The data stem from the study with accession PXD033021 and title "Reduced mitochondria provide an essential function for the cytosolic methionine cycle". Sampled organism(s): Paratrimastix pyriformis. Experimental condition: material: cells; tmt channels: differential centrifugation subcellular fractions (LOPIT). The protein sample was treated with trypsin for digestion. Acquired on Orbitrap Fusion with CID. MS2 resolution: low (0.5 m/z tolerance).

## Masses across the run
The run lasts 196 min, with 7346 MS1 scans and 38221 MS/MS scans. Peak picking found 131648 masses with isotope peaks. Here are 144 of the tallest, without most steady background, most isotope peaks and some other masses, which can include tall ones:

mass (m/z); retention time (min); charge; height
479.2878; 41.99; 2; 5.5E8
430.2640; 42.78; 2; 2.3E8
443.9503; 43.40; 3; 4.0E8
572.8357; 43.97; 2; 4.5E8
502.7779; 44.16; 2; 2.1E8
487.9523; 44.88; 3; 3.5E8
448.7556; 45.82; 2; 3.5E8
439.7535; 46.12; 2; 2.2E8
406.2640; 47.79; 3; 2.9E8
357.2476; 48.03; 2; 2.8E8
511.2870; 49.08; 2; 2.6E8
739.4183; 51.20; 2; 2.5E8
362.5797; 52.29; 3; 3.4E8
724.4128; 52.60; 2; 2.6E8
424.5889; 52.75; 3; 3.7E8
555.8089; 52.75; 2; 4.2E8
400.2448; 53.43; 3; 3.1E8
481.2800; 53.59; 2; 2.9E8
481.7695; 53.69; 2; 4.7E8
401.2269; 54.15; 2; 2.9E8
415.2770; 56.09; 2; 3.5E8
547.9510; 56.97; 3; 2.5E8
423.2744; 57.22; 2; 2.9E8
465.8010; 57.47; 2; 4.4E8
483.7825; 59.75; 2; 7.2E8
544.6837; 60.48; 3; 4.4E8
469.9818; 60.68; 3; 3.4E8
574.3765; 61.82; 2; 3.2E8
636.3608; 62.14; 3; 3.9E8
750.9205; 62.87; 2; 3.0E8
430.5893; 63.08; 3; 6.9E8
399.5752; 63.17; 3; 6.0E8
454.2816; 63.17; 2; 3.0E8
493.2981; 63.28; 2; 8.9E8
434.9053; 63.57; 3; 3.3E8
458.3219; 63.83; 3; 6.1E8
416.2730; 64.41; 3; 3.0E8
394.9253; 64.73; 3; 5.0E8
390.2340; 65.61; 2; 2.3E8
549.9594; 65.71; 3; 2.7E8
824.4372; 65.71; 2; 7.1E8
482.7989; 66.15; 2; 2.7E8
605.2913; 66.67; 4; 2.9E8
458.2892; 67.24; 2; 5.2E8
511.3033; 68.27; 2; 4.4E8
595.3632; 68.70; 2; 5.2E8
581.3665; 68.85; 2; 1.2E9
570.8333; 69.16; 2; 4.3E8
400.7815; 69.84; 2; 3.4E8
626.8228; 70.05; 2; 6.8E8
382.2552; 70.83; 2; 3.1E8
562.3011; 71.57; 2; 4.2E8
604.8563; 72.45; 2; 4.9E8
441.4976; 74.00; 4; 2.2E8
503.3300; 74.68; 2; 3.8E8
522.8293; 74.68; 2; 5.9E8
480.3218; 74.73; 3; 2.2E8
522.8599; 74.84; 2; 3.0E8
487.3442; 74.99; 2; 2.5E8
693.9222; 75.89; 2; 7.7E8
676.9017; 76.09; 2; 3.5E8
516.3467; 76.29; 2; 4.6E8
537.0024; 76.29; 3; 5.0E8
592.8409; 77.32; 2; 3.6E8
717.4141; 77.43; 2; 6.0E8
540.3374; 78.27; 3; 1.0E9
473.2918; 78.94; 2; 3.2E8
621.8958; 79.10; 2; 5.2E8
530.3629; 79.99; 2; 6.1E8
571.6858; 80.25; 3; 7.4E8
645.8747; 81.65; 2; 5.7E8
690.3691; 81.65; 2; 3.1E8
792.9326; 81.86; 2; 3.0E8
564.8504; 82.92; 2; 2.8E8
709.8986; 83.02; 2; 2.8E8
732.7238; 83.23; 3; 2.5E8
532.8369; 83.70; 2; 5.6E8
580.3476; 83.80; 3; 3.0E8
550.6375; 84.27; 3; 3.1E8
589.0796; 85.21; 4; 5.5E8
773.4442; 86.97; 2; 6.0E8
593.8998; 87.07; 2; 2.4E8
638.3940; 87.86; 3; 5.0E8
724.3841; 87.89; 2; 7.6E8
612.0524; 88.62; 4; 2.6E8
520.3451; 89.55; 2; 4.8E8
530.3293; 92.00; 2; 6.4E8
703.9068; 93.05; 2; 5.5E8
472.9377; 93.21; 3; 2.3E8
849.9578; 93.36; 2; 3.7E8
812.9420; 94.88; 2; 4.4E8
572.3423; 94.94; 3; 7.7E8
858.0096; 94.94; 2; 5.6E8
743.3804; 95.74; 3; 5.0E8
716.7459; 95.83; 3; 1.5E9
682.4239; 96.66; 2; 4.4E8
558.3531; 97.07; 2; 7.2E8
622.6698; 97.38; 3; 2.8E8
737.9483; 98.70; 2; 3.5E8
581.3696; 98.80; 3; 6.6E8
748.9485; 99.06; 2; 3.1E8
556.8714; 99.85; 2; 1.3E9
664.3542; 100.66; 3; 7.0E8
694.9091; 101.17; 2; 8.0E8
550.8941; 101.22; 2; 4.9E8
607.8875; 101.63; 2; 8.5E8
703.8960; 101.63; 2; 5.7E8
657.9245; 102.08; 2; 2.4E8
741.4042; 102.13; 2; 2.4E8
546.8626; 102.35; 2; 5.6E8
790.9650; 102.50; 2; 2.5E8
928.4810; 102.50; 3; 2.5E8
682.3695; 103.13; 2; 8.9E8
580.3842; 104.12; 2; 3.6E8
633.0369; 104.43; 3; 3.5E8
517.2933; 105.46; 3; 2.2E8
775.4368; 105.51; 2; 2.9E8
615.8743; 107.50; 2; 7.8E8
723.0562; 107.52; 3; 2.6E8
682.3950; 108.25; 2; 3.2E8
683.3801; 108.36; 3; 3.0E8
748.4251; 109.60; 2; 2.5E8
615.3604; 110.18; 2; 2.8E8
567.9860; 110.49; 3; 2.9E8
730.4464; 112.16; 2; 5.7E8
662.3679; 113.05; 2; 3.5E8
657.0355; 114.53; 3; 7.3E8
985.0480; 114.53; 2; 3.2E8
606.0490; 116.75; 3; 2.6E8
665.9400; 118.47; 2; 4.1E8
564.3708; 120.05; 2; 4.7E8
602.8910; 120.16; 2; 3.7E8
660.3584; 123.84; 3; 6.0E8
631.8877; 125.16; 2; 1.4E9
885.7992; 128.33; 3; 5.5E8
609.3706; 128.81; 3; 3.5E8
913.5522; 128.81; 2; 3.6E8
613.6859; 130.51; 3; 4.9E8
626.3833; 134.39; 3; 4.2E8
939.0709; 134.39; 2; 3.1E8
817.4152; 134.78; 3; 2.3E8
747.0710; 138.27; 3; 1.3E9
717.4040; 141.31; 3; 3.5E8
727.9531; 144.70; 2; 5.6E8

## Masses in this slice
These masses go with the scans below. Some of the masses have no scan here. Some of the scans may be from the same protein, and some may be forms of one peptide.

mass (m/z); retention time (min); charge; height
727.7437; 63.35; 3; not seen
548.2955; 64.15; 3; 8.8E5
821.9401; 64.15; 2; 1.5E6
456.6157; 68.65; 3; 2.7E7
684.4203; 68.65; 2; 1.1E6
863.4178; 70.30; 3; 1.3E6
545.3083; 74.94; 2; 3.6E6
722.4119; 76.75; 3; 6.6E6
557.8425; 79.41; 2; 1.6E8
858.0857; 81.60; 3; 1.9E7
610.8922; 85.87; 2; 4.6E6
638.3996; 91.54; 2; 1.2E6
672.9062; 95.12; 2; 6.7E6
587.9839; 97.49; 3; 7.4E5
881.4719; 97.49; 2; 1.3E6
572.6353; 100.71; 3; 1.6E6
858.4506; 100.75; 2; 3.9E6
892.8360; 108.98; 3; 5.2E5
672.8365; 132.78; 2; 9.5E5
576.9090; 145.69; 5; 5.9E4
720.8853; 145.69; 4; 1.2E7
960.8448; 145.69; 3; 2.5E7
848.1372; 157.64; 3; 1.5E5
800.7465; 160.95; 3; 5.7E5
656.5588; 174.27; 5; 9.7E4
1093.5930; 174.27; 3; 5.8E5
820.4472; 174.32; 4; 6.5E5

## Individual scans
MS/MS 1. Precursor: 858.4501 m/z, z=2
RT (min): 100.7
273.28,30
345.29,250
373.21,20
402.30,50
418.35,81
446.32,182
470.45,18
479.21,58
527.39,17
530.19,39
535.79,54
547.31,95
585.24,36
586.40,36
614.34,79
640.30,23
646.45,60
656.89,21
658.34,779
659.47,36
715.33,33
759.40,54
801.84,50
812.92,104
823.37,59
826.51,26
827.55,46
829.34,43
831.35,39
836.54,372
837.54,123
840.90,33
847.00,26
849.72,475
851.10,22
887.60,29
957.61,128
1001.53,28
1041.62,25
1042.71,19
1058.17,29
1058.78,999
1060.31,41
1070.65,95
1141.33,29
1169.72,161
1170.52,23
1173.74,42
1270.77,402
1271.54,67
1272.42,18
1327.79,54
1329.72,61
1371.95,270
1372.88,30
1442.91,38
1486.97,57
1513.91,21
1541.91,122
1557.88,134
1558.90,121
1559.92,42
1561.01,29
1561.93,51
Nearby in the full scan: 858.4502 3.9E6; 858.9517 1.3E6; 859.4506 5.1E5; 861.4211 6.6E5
Fragment annotation: 1058.78 y9; 658.34 b4; 849.72 prec-H2O++; 1270.77 y11; 1371.95 y12; 345.29 b1; 446.32 b2; 1169.72 b9; 957.61 b7; 1541.91 b12; 547.31 y4; 1070.65 b8; 418.35 a2; 1329.72 b10; 646.45 y5; 1173.74 y10; 1442.91 b11; 659.47 b4 isotope; 715.33 b5; 1372.88 y12 isotope; 887.60 y7; 1001.53 y8; 1041.62 y9-NH3; 640.30 b4-H2O; 1170.52 b9 isotope; 1513.91 a12
First choice: [+229.1629]-DTPDGNQLVC[+57.0215]LVR (confidence 99%)

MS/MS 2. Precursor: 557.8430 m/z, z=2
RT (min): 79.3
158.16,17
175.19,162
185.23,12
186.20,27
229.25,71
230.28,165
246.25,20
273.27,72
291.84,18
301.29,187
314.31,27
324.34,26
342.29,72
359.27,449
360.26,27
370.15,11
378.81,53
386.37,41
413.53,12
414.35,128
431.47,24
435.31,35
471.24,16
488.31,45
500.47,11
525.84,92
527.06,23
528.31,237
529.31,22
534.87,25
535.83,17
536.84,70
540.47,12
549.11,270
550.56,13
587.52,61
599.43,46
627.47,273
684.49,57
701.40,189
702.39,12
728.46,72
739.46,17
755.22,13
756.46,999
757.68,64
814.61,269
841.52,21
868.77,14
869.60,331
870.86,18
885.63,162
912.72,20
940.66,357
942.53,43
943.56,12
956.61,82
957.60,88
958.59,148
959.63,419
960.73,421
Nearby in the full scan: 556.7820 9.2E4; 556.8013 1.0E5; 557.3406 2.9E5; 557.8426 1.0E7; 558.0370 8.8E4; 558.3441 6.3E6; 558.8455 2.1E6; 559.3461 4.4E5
Fragment annotation: 756.46 b5; 359.27 y3; 940.66 b7; 869.60 b6; 627.47 b4; 549.11 prec-H2O++; 814.61 y7; 528.31 b3; 701.40 y6; 301.29 b1; 175.19 y1; 414.35 b2; 273.27 a1; 728.46 a5; 229.25 y2-NH3; 587.52 y5; 684.49 y6-NH3; 599.43 a4; 488.31 y4; 386.37 a2; 360.26 y3 isotope; 529.31 b3 isotope; 841.52 a6; 246.25 y2; 702.39 y6 isotope
First choice: [+229.1629]-AINVELAR (confidence 99%)

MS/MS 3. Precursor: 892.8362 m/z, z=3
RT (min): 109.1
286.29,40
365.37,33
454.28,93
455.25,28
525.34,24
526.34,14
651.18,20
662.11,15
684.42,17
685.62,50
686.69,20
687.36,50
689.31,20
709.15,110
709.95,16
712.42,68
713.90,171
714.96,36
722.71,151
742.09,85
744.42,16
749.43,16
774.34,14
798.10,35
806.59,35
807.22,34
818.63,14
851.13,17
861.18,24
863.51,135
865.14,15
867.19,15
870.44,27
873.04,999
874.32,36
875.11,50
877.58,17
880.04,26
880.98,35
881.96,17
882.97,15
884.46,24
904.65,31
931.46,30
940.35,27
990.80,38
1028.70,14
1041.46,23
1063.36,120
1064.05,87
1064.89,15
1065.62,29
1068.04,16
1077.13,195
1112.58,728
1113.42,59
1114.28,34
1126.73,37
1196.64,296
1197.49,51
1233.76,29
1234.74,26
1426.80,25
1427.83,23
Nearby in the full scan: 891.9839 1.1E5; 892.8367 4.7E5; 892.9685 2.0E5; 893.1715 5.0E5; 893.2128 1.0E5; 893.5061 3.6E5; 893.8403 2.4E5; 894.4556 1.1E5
Fragment annotation: 1112.58 b21++; 1196.64 b23++; 722.71 b12++; 454.28 y5; 286.29 y3; 990.80 b18++; 806.59 b14++; 904.65 b16++; 1065.62 y12; 1233.76 y14; 455.25 y5 isotope; 940.35 b17++; 1234.74 y14 isotope; 1426.80 b12-NH3; 525.34 y6; 1427.83 b12-NH3 isotope
First choice: [+229.1629]-EEPPRPVAPVAAPAPVATTAAPAPVA (confidence 90%)

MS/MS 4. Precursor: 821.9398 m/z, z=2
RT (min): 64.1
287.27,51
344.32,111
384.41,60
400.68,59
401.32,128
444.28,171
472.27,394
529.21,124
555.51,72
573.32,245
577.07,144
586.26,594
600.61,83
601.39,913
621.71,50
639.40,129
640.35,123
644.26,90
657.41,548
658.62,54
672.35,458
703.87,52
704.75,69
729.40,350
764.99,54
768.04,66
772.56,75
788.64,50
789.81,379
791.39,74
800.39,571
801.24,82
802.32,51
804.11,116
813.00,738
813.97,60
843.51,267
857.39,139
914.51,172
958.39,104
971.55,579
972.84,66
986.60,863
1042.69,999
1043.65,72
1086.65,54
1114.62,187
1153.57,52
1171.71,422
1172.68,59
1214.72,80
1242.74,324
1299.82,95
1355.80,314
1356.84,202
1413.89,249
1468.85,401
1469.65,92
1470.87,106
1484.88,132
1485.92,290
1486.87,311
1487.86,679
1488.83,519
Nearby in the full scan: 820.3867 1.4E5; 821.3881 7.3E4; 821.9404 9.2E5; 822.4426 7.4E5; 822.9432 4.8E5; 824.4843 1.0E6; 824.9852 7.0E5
Fragment annotation: 1042.69 y11; 601.39 b5; 986.60 b10; 813.00 prec-H2O++; 586.26 y12++; 971.55 y10; 800.39 b8; 657.41 y6; 672.35 b6; 1171.71 y12; 1468.85 b15; 472.27 b4 or y4; 729.40 b7; 1242.74 y13; 1355.80 b14; 843.51 y8; 573.32 a5; 1114.62 b11; 914.51 y9; 444.28 a4; 857.39 b9; 639.40 y6-H2O; 401.32 b3 or y3; 529.21 y5; 344.32 b2; 1299.82 y14; 644.26 a6; 801.24 b8 isotope; 1214.72 a13; 772.56 a8; 1043.65 y11 isotope; 384.41 y3-NH3; 1172.68 y12 isotope; 1086.65 a11; 287.27 b1
First choice: [+229.1629]-GGGAEAGAGEQGALLR (confidence 99%)

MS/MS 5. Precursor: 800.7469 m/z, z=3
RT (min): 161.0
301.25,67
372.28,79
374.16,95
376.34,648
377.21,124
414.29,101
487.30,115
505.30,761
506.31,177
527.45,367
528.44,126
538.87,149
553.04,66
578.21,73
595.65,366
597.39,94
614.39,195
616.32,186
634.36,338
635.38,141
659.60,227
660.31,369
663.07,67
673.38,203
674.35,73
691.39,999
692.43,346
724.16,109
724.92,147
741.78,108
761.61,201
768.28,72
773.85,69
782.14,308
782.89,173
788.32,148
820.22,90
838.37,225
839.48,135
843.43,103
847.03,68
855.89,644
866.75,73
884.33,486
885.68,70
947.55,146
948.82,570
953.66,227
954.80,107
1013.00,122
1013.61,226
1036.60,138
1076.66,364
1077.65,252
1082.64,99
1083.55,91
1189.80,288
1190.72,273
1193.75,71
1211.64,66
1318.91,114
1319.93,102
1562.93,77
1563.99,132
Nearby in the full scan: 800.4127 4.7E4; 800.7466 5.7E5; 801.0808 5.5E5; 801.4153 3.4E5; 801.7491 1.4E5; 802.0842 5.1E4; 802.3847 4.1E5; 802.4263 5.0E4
Fragment annotation: 691.39 y4; 505.30 y2; 376.34 y1; 855.89 b13++; 948.82 b15++; 884.33 b14++; 660.31 b10++; 527.45 b3; 595.65 b9++; 1076.66 b8; 692.43 y4 isotope; 634.36 y3; 782.14 b12++; 1189.80 b9; 1077.65 b8 isotope; 953.66 y6; 838.37 y5; 673.38 y4-H2O; 761.61 b5; 614.39 b4; 616.32 y3-H2O; 506.31 y2 isotope; 782.89 y11-H2O++; 538.87 b8++; 947.55 b7; 635.38 y3 isotope; 839.48 y5 isotope; 528.44 b3 isotope; 377.21 y1 isotope; 1013.00 b16++; 487.30 y2-H2O; 1318.91 b10; 954.80 y6 isotope; 1319.93 b10 isotope; 414.29 b2; 1082.64 y7; 597.39 y8-H2O++ or b4-NH3; 1562.93 b12; 1193.75 y8-H2O; 663.07 y9++; 301.25 b1; 1211.64 y8
First choice: [+229.1629]-ALLSFGEEIEEDFGEEK[+229.1629] (confidence 99%)

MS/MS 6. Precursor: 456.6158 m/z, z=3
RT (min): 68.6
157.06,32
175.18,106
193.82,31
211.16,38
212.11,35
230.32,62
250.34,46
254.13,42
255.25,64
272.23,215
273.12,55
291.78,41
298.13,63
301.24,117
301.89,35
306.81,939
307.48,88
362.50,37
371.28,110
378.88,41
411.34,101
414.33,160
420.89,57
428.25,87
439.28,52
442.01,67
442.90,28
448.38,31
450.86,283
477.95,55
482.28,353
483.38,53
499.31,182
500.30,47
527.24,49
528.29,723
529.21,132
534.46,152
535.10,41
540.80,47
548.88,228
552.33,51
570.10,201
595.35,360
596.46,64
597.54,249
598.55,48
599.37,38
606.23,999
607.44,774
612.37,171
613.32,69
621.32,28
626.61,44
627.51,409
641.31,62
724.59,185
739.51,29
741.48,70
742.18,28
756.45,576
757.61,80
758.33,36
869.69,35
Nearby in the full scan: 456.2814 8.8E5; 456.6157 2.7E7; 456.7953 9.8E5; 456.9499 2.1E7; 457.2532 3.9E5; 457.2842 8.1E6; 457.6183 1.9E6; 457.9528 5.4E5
Relative to scan 2, the neutral mass is about 253.15 Da heavier. Recurring here: scan 2's b1, b2, b3, b4, b5, b6 and y1. Moved by the same mass: that scan's y2 to 499.31 (y4 here), y3 to 612.37 (y5 here), y4 to 741.48 (y6 here).
Fragment annotation: 306.81 y5++; 528.29 b3; 756.45 b5; 627.51 b4; 482.28 y4-NH3; 450.86 prec-H2O+++; 597.54 b9++; 548.88 b8++; 272.23 y2; 499.31 y4; 612.37 y5; 414.33 b2; 534.46 y9++; 529.21 b3 isotope; 301.24 b1; 371.28 y6++; 175.18 y1; 411.34 y3-NH3; 428.25 y3; 757.61 b5 isotope; 741.48 y6; 613.32 y5 isotope; 420.89 y7++; 477.95 y8++; 483.38 y4-NH3 isotope; 254.13 y2-H2O; 378.88 b5++; 869.69 b6
First choice: [+229.1629]-AINVELARPR (confidence 99%)

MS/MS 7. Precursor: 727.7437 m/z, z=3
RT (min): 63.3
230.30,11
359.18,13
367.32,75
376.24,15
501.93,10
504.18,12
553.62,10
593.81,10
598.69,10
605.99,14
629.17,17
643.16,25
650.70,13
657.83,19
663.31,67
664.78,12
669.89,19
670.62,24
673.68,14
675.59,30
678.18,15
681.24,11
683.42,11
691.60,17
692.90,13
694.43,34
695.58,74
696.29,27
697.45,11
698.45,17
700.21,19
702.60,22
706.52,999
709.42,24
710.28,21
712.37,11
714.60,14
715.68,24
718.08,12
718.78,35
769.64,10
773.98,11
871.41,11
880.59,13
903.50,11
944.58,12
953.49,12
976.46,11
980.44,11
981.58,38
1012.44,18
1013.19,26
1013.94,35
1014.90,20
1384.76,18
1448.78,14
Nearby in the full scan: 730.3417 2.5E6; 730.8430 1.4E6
Fragment annotation: 367.32 y2++; 696.29 b6-H2O; 643.16 b5; 697.45 b6-H2O isotope
First choice: [+229.1629]-EAAAAAASVSQM[+15.9949]DK[+229.1629]K[+229.1629] (confidence 90%)

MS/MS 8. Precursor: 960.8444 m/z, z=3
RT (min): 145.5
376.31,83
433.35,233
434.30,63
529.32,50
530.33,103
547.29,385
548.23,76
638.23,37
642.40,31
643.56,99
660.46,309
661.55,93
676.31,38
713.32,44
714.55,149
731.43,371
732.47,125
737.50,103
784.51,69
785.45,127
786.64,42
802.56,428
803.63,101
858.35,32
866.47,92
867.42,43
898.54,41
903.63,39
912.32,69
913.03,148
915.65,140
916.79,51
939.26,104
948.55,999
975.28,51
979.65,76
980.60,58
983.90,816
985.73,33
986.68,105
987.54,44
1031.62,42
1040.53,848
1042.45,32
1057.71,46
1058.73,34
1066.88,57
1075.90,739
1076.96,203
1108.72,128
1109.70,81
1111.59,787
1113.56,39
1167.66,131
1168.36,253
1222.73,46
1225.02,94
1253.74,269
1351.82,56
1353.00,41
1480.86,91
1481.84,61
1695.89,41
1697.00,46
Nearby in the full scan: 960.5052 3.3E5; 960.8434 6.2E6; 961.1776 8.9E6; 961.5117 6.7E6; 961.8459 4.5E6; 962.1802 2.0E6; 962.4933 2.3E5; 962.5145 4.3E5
Fragment annotation: 983.90 b16++; 1075.90 b18++; 802.56 y6; 547.29 y3; 731.43 y5; 660.46 y4; 433.35 y2; 714.55 y5-NH3; 915.65 y7; 1167.66 b20++ or y10-H2O; 1108.72 b8; 785.45 y6-NH3; 732.47 y5 isotope; 986.68 y8; 939.26 b15-H2O++; 737.50 b5; 530.33 y3-NH3; 803.63 y6 isotope; 1225.02 b21++; 661.55 y4 isotope; 866.47 b6; 1480.86 b11; 376.31 y1; 1109.70 b8 isotope; 979.65 b7; 548.23 y3 isotope; 1481.84 b11 isotope; 980.60 b7 isotope; 1351.82 b10; 916.79 y7 isotope; 1697.00 b13 isotope; 1222.73 b9; 1057.71 y9; 987.54 y8 isotope; 867.42 b6 isotope; 786.64 y6-NH3 isotope; 1353.00 b10 isotope; 1695.89 b13; 898.54 y7-NH3; 903.63 b14-H2O++; 1058.73 y9 isotope; 642.40 y4-H2O
First choice: [+229.1629]-GFGFVELENEESQQAAIAALNGK[+229.1629] (confidence 99%)

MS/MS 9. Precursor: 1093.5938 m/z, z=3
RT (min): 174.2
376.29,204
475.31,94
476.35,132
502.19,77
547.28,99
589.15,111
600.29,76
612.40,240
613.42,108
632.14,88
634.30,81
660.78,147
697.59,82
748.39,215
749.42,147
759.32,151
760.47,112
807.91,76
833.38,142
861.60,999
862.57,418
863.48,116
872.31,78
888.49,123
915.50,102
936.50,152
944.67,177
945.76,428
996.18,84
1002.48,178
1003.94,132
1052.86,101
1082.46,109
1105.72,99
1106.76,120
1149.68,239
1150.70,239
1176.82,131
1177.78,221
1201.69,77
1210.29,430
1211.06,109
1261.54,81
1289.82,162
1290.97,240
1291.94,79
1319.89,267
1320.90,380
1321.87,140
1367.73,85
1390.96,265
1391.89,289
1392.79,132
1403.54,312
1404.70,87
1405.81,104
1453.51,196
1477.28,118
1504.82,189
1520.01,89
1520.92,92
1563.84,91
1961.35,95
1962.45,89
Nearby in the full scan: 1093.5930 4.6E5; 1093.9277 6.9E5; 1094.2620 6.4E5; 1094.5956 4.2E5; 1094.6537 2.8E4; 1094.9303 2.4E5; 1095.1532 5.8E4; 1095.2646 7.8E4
Fragment annotation: 861.60 b6; 862.57 b6 isotope; 1403.54 b11; 1391.89 y10 isotope; 1319.89 y9; 1390.96 y10; 612.40 y3; 1149.68 y7; 748.39 b5; 376.29 y1; 1002.48 y6; 1289.82 b10; 759.32 y4; 476.35 b2; 1176.82 b9; 888.49 y5; 613.42 y3 isotope; 1105.72 b8; 547.28 b3; 475.31 y2; 632.14 y8++; 1404.70 b11 isotope; 634.30 b4; 502.19 y6++
First choice: [+229.1629]-VFASNLPFALNDEQLAGLFNEFHVK[+229.1629] (confidence 99%)

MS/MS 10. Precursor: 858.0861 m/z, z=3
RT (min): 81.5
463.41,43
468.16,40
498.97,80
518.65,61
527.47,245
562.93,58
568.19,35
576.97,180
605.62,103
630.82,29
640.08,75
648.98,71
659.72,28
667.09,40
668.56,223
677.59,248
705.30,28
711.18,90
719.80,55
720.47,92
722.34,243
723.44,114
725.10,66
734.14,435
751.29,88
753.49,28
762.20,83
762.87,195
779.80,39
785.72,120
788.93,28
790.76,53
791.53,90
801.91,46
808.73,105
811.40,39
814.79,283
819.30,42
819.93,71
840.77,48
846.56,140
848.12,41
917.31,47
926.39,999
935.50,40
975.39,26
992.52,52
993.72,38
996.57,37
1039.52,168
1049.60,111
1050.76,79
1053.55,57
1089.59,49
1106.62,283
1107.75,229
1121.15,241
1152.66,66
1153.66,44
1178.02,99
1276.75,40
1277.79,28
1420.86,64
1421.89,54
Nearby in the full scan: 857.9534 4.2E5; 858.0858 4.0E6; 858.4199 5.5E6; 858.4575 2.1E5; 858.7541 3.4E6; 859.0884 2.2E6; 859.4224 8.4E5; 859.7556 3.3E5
Fragment annotation: 926.39 b18++; 734.14 b13++; 814.79 b23+++; 1106.62 y11; 677.59 b12++; 527.47 b8++; 722.34 y6; 1107.75 y11 isotope; 668.56 b12-H2O++ or a4; 762.87 b14++; 576.97 b9++; 785.72 b22+++; 723.44 y6 isotope; 1049.60 y10; 605.62 b10++; 1178.02 b22++; 711.18 y15++; 498.97 b7++; 1050.76 y10 isotope; 648.98 b11++; 1152.66 b9; 1420.86 y15; 1053.55 b8; 1421.89 y15 isotope; 992.52 y9; 1089.59 y11-NH3; 1153.66 b9 isotope; 463.41 b6++; 848.12 b17++; 935.50 y8; 1276.75 y13; 811.40 b5; 993.72 y9 isotope; 996.57 b7; 1277.79 y13 isotope; 788.93 y17++
First choice: [+229.1629]-HTPMDNAGVGSGIGGGGRPEYNSI (confidence 99%)

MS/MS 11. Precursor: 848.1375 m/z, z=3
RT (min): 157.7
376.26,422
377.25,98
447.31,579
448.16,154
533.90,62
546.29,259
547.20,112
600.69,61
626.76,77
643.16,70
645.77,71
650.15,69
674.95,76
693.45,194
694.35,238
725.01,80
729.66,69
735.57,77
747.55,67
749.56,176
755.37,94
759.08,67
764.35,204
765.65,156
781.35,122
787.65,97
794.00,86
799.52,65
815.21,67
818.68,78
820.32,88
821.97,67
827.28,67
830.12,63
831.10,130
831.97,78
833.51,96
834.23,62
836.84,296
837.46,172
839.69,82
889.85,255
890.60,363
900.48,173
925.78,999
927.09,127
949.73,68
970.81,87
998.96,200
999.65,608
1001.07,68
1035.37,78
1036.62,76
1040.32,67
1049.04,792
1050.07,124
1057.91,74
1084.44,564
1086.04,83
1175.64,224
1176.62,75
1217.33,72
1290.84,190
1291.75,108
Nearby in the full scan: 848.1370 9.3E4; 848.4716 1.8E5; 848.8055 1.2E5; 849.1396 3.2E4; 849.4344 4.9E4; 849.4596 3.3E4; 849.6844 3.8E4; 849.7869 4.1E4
Fragment annotation: 925.78 b15++; 1049.04 b17++; 447.31 y2; 1084.44 b18++; 376.26 y1; 546.29 y3; 889.85 b14++; 694.35 b11++; 1175.64 b9; 764.35 y5; 998.96 b16++; 693.45 y4; 900.48 b7; 448.16 y2 isotope; 547.20 y3 isotope; 377.25 y1 isotope; 833.51 b13++; 626.76 y9++; 1176.62 b9 isotope; 645.77 b10++; 821.97 y12++
First choice: [+229.1629]-QSIAGTIFQDPDYLAFVAK[+229.1629] (confidence 99%)

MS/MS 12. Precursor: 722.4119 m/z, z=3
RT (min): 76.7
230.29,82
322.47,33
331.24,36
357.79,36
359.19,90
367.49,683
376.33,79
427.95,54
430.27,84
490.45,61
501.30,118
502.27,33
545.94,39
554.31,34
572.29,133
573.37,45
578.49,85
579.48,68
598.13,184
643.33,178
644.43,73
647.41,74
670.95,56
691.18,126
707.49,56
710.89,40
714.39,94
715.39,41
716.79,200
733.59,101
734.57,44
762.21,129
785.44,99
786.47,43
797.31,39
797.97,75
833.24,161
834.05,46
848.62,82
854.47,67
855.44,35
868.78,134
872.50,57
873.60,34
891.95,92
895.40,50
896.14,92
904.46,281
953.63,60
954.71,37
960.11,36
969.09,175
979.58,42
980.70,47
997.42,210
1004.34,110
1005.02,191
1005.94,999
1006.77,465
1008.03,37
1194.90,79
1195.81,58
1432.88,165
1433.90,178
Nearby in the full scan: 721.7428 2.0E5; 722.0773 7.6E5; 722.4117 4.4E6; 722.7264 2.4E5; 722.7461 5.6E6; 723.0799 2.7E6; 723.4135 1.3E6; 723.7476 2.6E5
Fragment annotation: 367.49 y2++; 904.46 y14++; 598.13 y6++; 643.33 b5; 833.24 y12++; 868.78 y13++; 572.29 b4; 762.21 y10++; 691.18 y8++; 501.30 b3; 733.59 y2; 785.44 b7; 714.39 b6; 359.19 b1; 430.27 b2; 848.62 y3; 376.33 y1; 647.41 y7++; 644.43 b5 isotope; 854.47 b8-H2O; 490.45 y4++; 872.50 b8; 573.37 b4 isotope; 734.57 y2 isotope; 786.47 b7 isotope; 979.58 y4; 715.39 b6 isotope; 331.24 a1; 855.44 b8-H2O isotope; 873.60 b8 isotope; 502.27 b3 isotope
First choice: [+229.1629]-EAAAAAASVSQMDK[+229.1629]K[+229.1629] (confidence 99%)

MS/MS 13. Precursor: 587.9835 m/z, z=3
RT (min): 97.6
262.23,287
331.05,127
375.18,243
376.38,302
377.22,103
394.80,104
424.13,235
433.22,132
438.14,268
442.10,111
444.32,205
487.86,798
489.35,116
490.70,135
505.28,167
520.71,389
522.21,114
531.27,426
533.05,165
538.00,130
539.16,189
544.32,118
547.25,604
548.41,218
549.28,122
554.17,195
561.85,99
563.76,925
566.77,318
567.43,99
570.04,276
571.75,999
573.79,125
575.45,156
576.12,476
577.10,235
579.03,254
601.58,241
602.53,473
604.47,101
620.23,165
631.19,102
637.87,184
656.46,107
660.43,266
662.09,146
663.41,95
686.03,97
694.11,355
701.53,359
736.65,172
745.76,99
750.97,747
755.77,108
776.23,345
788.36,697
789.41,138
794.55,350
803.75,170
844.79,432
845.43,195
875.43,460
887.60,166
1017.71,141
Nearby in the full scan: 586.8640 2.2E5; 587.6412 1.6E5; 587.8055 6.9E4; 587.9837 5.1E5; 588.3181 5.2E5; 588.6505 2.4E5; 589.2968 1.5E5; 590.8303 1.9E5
Fragment annotation: 571.75 b9-H2O++; 487.86 b7++; 750.97 b12++; 788.36 y7; 602.53 y5; 875.43 b6; 531.27 b8++; 701.53 y6; 694.11 b11++; 794.55 b13++; 776.23 b5; 262.23 y2; 375.18 y3; 444.32 y8++; 637.87 b10++; 887.60 y8; 789.41 y7 isotope; 394.80 y7++
First choice: [+229.1629]-AEC[+57.0215]GEVVSVNIISR (confidence 99%)

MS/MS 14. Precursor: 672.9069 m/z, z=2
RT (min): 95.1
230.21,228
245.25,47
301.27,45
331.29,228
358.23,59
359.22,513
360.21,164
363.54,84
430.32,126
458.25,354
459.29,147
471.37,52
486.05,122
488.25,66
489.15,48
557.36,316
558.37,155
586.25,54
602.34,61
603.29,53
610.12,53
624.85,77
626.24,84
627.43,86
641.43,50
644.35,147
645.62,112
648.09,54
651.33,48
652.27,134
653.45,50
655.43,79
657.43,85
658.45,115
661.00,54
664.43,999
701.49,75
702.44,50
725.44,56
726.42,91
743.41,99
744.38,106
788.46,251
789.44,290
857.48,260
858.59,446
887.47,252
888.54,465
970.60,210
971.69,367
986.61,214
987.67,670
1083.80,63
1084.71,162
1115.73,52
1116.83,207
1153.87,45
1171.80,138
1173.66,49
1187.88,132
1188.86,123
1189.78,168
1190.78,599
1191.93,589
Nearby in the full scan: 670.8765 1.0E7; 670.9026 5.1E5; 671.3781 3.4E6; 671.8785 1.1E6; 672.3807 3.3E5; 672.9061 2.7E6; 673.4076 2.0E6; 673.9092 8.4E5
Relative to scan 13, the neutral mass is about 417.13 Da lighter. Shared peaks include scan 13's y5, y6, y7 and y8. Moved by the same mass: scan 13's b5 to 359.22 (b1 here), b6 to 458.25 (b2 here).
Fragment annotation: 359.22 b1; 458.25 b2; 557.36 b3; 857.48 b6; 887.47 y8; 788.46 y7; 331.29 a1; 986.61 y9; 970.60 b7; 360.21 b1 isotope; 558.37 b3 isotope; 459.29 b2 isotope; 644.35 b4; 430.32 a2; 743.41 b5; 701.49 y6; 488.25 y4; 1083.80 b8; 602.34 y5; 358.23 y3-NH3; 725.44 b5-H2O; 471.37 y4-NH3; 245.25 y2-NH3
First choice: [+229.1629]-EVVSVNIISR (confidence 99%)

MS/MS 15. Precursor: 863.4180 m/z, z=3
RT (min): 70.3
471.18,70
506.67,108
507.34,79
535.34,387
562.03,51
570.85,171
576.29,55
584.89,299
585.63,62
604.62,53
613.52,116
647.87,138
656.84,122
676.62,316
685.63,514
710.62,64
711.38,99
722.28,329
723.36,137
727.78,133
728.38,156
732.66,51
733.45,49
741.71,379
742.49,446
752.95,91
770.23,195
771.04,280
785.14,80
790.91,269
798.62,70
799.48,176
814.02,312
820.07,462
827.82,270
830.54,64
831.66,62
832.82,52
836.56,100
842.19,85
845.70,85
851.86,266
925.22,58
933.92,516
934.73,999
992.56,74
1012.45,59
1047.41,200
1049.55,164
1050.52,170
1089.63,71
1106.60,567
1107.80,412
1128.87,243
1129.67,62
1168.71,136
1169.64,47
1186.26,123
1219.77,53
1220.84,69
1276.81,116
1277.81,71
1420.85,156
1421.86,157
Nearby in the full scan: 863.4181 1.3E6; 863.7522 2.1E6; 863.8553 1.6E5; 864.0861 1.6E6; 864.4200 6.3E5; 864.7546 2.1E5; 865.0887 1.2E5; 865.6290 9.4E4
Relative to scan 10, this peptide measures about 16.00 Da heavier. Shared peaks include scan 10's y6, y9, y10, y11, y13 and y15. Moved by the same mass, divided by the ion's charge: scan 10's b6++ to 471.18, b7++ to 506.67, b8++ to 535.34, b9 to 1168.71, b9++ to 584.89.
Fragment annotation: 1106.60 y11; 933.92 b18++; 685.63 b12++; 820.07 b23+++; 535.34 b8++; 741.71 b13++; 722.28 y6; 676.62 b12-H2O++; 584.89 b9++; 827.82 b16++; 1128.87 b21++; 1047.41 b20++; 770.23 b14++; 1049.55 y10; 1421.86 y15 isotope; 1420.85 y15; 723.36 y6 isotope; 1168.71 b9; 656.84 b11++; 613.52 b10++; 1276.81 y13; 506.67 b7++; 752.95 b21+++; 992.56 y9; 1277.81 y13 isotope; 1089.63 y11-NH3; 471.18 b6++; 925.22 b18-H2O++; 1219.77 y12; 1169.64 b9 isotope
First choice: [+229.1629]-HTPM[+15.9949]DNAGVGSGIGGGGRPEYNSI (confidence 99%)

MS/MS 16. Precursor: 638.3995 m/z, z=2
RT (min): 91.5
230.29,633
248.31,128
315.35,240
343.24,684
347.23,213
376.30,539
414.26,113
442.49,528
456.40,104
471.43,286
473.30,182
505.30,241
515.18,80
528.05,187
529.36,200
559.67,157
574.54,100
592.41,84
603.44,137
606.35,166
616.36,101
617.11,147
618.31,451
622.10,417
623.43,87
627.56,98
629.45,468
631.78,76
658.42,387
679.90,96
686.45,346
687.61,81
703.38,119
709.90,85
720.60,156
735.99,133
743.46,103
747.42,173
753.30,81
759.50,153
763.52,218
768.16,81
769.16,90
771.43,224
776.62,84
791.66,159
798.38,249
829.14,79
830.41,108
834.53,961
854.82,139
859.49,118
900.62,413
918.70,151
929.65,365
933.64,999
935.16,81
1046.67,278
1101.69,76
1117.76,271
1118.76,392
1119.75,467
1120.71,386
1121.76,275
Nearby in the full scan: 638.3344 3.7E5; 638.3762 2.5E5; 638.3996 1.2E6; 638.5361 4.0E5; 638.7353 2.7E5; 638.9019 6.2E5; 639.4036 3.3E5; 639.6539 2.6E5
Fragment annotation: 933.64 y6; 834.53 y5; 343.24 b1; 376.30 y1; 442.49 b2; 629.45 prec-H2O++; 618.31 y3; 900.62 b6; 658.42 b4; 505.30 y2; 315.35 a1; 771.43 b5; 529.36 b3; 747.42 y4; 414.26 a2
First choice: [+229.1629]-LVSELEK[+229.1629] (confidence 95%)

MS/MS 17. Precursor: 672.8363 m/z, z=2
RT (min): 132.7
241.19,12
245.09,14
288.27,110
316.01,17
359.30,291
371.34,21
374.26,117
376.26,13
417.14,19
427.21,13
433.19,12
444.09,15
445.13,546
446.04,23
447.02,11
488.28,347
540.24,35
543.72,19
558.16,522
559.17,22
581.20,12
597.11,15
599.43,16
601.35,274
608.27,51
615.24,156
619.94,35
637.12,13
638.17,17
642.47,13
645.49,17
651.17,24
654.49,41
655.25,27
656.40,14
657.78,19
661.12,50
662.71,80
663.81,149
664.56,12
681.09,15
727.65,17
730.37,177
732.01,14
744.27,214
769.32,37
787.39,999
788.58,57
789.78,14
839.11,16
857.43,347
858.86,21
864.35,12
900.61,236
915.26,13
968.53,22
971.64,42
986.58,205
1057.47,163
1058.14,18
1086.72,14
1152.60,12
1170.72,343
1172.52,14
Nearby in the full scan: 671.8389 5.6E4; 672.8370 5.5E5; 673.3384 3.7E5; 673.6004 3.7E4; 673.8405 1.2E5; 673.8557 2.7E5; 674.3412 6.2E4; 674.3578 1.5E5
Fragment annotation: 787.39 y7; 445.13 b4; 558.16 b5; 857.43 b8; 488.28 y4; 1170.72 b11; 359.30 y3; 601.35 y5; 900.61 y8; 744.27 b7; 986.58 b9; 730.37 y6; 1057.47 b10; 615.24 b6; 663.81 prec-H2O++; 374.26 b3; 288.27 y2; 788.58 y7 isotope; 608.27 y11++; 971.64 y9; 769.32 y7-H2O; 540.24 b5-H2O; 446.04 b4 isotope; 559.17 b5 isotope; 968.53 b9-H2O
First choice: [+42.0106]-SEDALGEIEALR (confidence 99%)

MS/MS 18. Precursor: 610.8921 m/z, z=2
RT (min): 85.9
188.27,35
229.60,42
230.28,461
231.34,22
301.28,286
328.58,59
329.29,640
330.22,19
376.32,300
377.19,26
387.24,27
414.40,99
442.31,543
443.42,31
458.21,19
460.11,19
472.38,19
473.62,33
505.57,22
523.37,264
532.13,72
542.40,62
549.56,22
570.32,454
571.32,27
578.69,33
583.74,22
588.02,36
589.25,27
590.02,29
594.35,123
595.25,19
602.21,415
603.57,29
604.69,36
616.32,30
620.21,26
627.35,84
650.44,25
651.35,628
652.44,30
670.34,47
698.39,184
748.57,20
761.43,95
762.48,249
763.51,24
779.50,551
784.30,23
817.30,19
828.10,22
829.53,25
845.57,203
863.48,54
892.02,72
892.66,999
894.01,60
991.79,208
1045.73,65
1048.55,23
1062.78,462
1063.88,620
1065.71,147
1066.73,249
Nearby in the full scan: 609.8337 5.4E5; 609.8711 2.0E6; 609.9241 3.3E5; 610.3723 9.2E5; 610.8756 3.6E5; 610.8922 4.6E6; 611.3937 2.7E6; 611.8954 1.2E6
Fragment annotation: 892.66 y6; 329.29 b1; 651.35 y4; 779.50 y5; 442.31 b2; 570.32 b3; 602.21 prec-H2O++; 376.32 y1; 301.28 a1; 523.37 y2; 762.48 y5-NH3; 845.57 b6; 698.39 b5; 594.35 y3; 414.40 a2; 761.43 y5-H2O; 627.35 b4; 542.40 a3; 443.42 b2 isotope; 652.44 y4 isotope; 571.32 b3 isotope; 377.19 y1 isotope; 763.51 y5-NH3 isotope; 595.25 y3 isotope
First choice: [+229.1629]-VIQGAFK[+229.1629] (confidence 99%)

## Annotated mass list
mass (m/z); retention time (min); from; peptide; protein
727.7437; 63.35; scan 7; [+229.1629]-EAAAAAASVSQM[+15.9949]DK[+229.1629]K[+229.1629]; Single-stranded TG1-3 DNA-binding protein (A0ABQ8UKZ5)
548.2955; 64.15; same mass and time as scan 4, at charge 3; [+229.1629]-GGGAEAGAGEQGALLR; Peptidyl-prolyl cis-trans isomerase CYP57 (A0ABQ8UCT5)
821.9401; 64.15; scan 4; [+229.1629]-GGGAEAGAGEQGALLR; Peptidyl-prolyl cis-trans isomerase CYP57 (A0ABQ8UCT5)
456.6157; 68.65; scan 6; [+229.1629]-AINVELARPR; Single-stranded TG1-3 DNA-binding protein (A0ABQ8UKZ5)
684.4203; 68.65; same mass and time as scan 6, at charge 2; [+229.1629]-AINVELARPR; Single-stranded TG1-3 DNA-binding protein (A0ABQ8UKZ5)
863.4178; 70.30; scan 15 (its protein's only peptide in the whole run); [+229.1629]-HTPM[+15.9949]DNAGVGSGIGGGGRPEYNSI; RRM domain-containing protein (A0ABQ8U8U7) (rests on one peptide)
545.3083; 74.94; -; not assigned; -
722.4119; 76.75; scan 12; [+229.1629]-EAAAAAASVSQMDK[+229.1629]K[+229.1629]; Single-stranded TG1-3 DNA-binding protein (A0ABQ8UKZ5)
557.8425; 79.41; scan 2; [+229.1629]-AINVELAR; Single-stranded TG1-3 DNA-binding protein (A0ABQ8UKZ5)
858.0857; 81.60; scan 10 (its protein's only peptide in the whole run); [+229.1629]-HTPMDNAGVGSGIGGGGRPEYNSI; RRM domain-containing protein (A0ABQ8U8U7) (rests on one peptide)
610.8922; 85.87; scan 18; [+229.1629]-VIQGAFK[+229.1629]; Protein kinase domain-containing protein (A0ABQ8UJF3)
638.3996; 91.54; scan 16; [+229.1629]-LVSELEK[+229.1629]; RWD domain-containing protein (A0ABQ8UR28)
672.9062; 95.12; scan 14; [+229.1629]-EVVSVNIISR; Single-stranded TG1-3 DNA-binding protein (A0ABQ8UKZ5)
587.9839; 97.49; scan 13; [+229.1629]-AEC[+57.0215]GEVVSVNIISR; Single-stranded TG1-3 DNA-binding protein (A0ABQ8UKZ5)
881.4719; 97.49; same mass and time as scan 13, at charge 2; [+229.1629]-AEC[+57.0215]GEVVSVNIISR; Single-stranded TG1-3 DNA-binding protein (A0ABQ8UKZ5)
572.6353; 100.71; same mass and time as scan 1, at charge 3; [+229.1629]-DTPDGNQLVC[+57.0215]LVR; Protein kinase domain-containing protein (A0ABQ8UJF3)
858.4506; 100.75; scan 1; [+229.1629]-DTPDGNQLVC[+57.0215]LVR; Protein kinase domain-containing protein (A0ABQ8UJF3)
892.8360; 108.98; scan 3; [+229.1629]-EEPPRPVAPVAAPAPVATTAAPAPVA; Single-stranded TG1-3 DNA-binding protein (A0ABQ8UKZ5)
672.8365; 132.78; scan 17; [+42.0106]-SEDALGEIEALR; RWD domain-containing protein (A0ABQ8UR28)
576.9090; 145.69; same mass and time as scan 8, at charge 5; [+229.1629]-GFGFVELENEESQQAAIAALNGK[+229.1629]; Single-stranded TG1-3 DNA-binding protein (A0ABQ8UKZ5)
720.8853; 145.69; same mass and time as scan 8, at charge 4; [+229.1629]-GFGFVELENEESQQAAIAALNGK[+229.1629]; Single-stranded TG1-3 DNA-binding protein (A0ABQ8UKZ5)
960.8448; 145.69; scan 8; [+229.1629]-GFGFVELENEESQQAAIAALNGK[+229.1629]; Single-stranded TG1-3 DNA-binding protein (A0ABQ8UKZ5)
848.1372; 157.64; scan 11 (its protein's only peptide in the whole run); [+229.1629]-QSIAGTIFQDPDYLAFVAK[+229.1629]; Regulator of nonsense-mediated decay (A0ABQ8UF00) (rests on one peptide)
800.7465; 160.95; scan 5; [+229.1629]-ALLSFGEEIEEDFGEEK[+229.1629]; Peptidyl-prolyl cis-trans isomerase CYP57 (A0ABQ8UCT5)
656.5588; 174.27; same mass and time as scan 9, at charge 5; [+229.1629]-VFASNLPFALNDEQLAGLFNEFHVK[+229.1629]; Single-stranded TG1-3 DNA-binding protein (A0ABQ8UKZ5)
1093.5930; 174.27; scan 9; [+229.1629]-VFASNLPFALNDEQLAGLFNEFHVK[+229.1629]; Single-stranded TG1-3 DNA-binding protein (A0ABQ8UKZ5)
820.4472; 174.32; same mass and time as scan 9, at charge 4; [+229.1629]-VFASNLPFALNDEQLAGLFNEFHVK[+229.1629]; Single-stranded TG1-3 DNA-binding protein (A0ABQ8UKZ5)

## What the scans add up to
- Scans 1 and 18: 2 peptides of Protein kinase domain-containing protein (PAPYR_4638, A0ABQ8UJF3). These scans cover residues 506-512 and 531-543 of its 753 residues.
- Scans 2, 3, 6, 7, 8, 9, 12, 13 and 14: 8 peptides of Single-stranded TG1-3 DNA-binding protein (PAPYR_3937, A0ABQ8UKZ5). These scans cover residues 24-37, 51-65, 71-80, 167-191, 205-227 and 241-266 of its 274 residues.
- Scans 4 and 5: 2 peptides of Peptidyl-prolyl cis-trans isomerase CYP57 (PAPYR_8161, A0ABQ8UCT5). These scans cover residues 374-390 and 589-604 of its 1047 residues.
- Scans 16 and 17: 2 peptides of RWD domain-containing protein (PAPYR_2756, A0ABQ8UR28). These scans cover residues 2-13 and 84-90 of its 324 residues.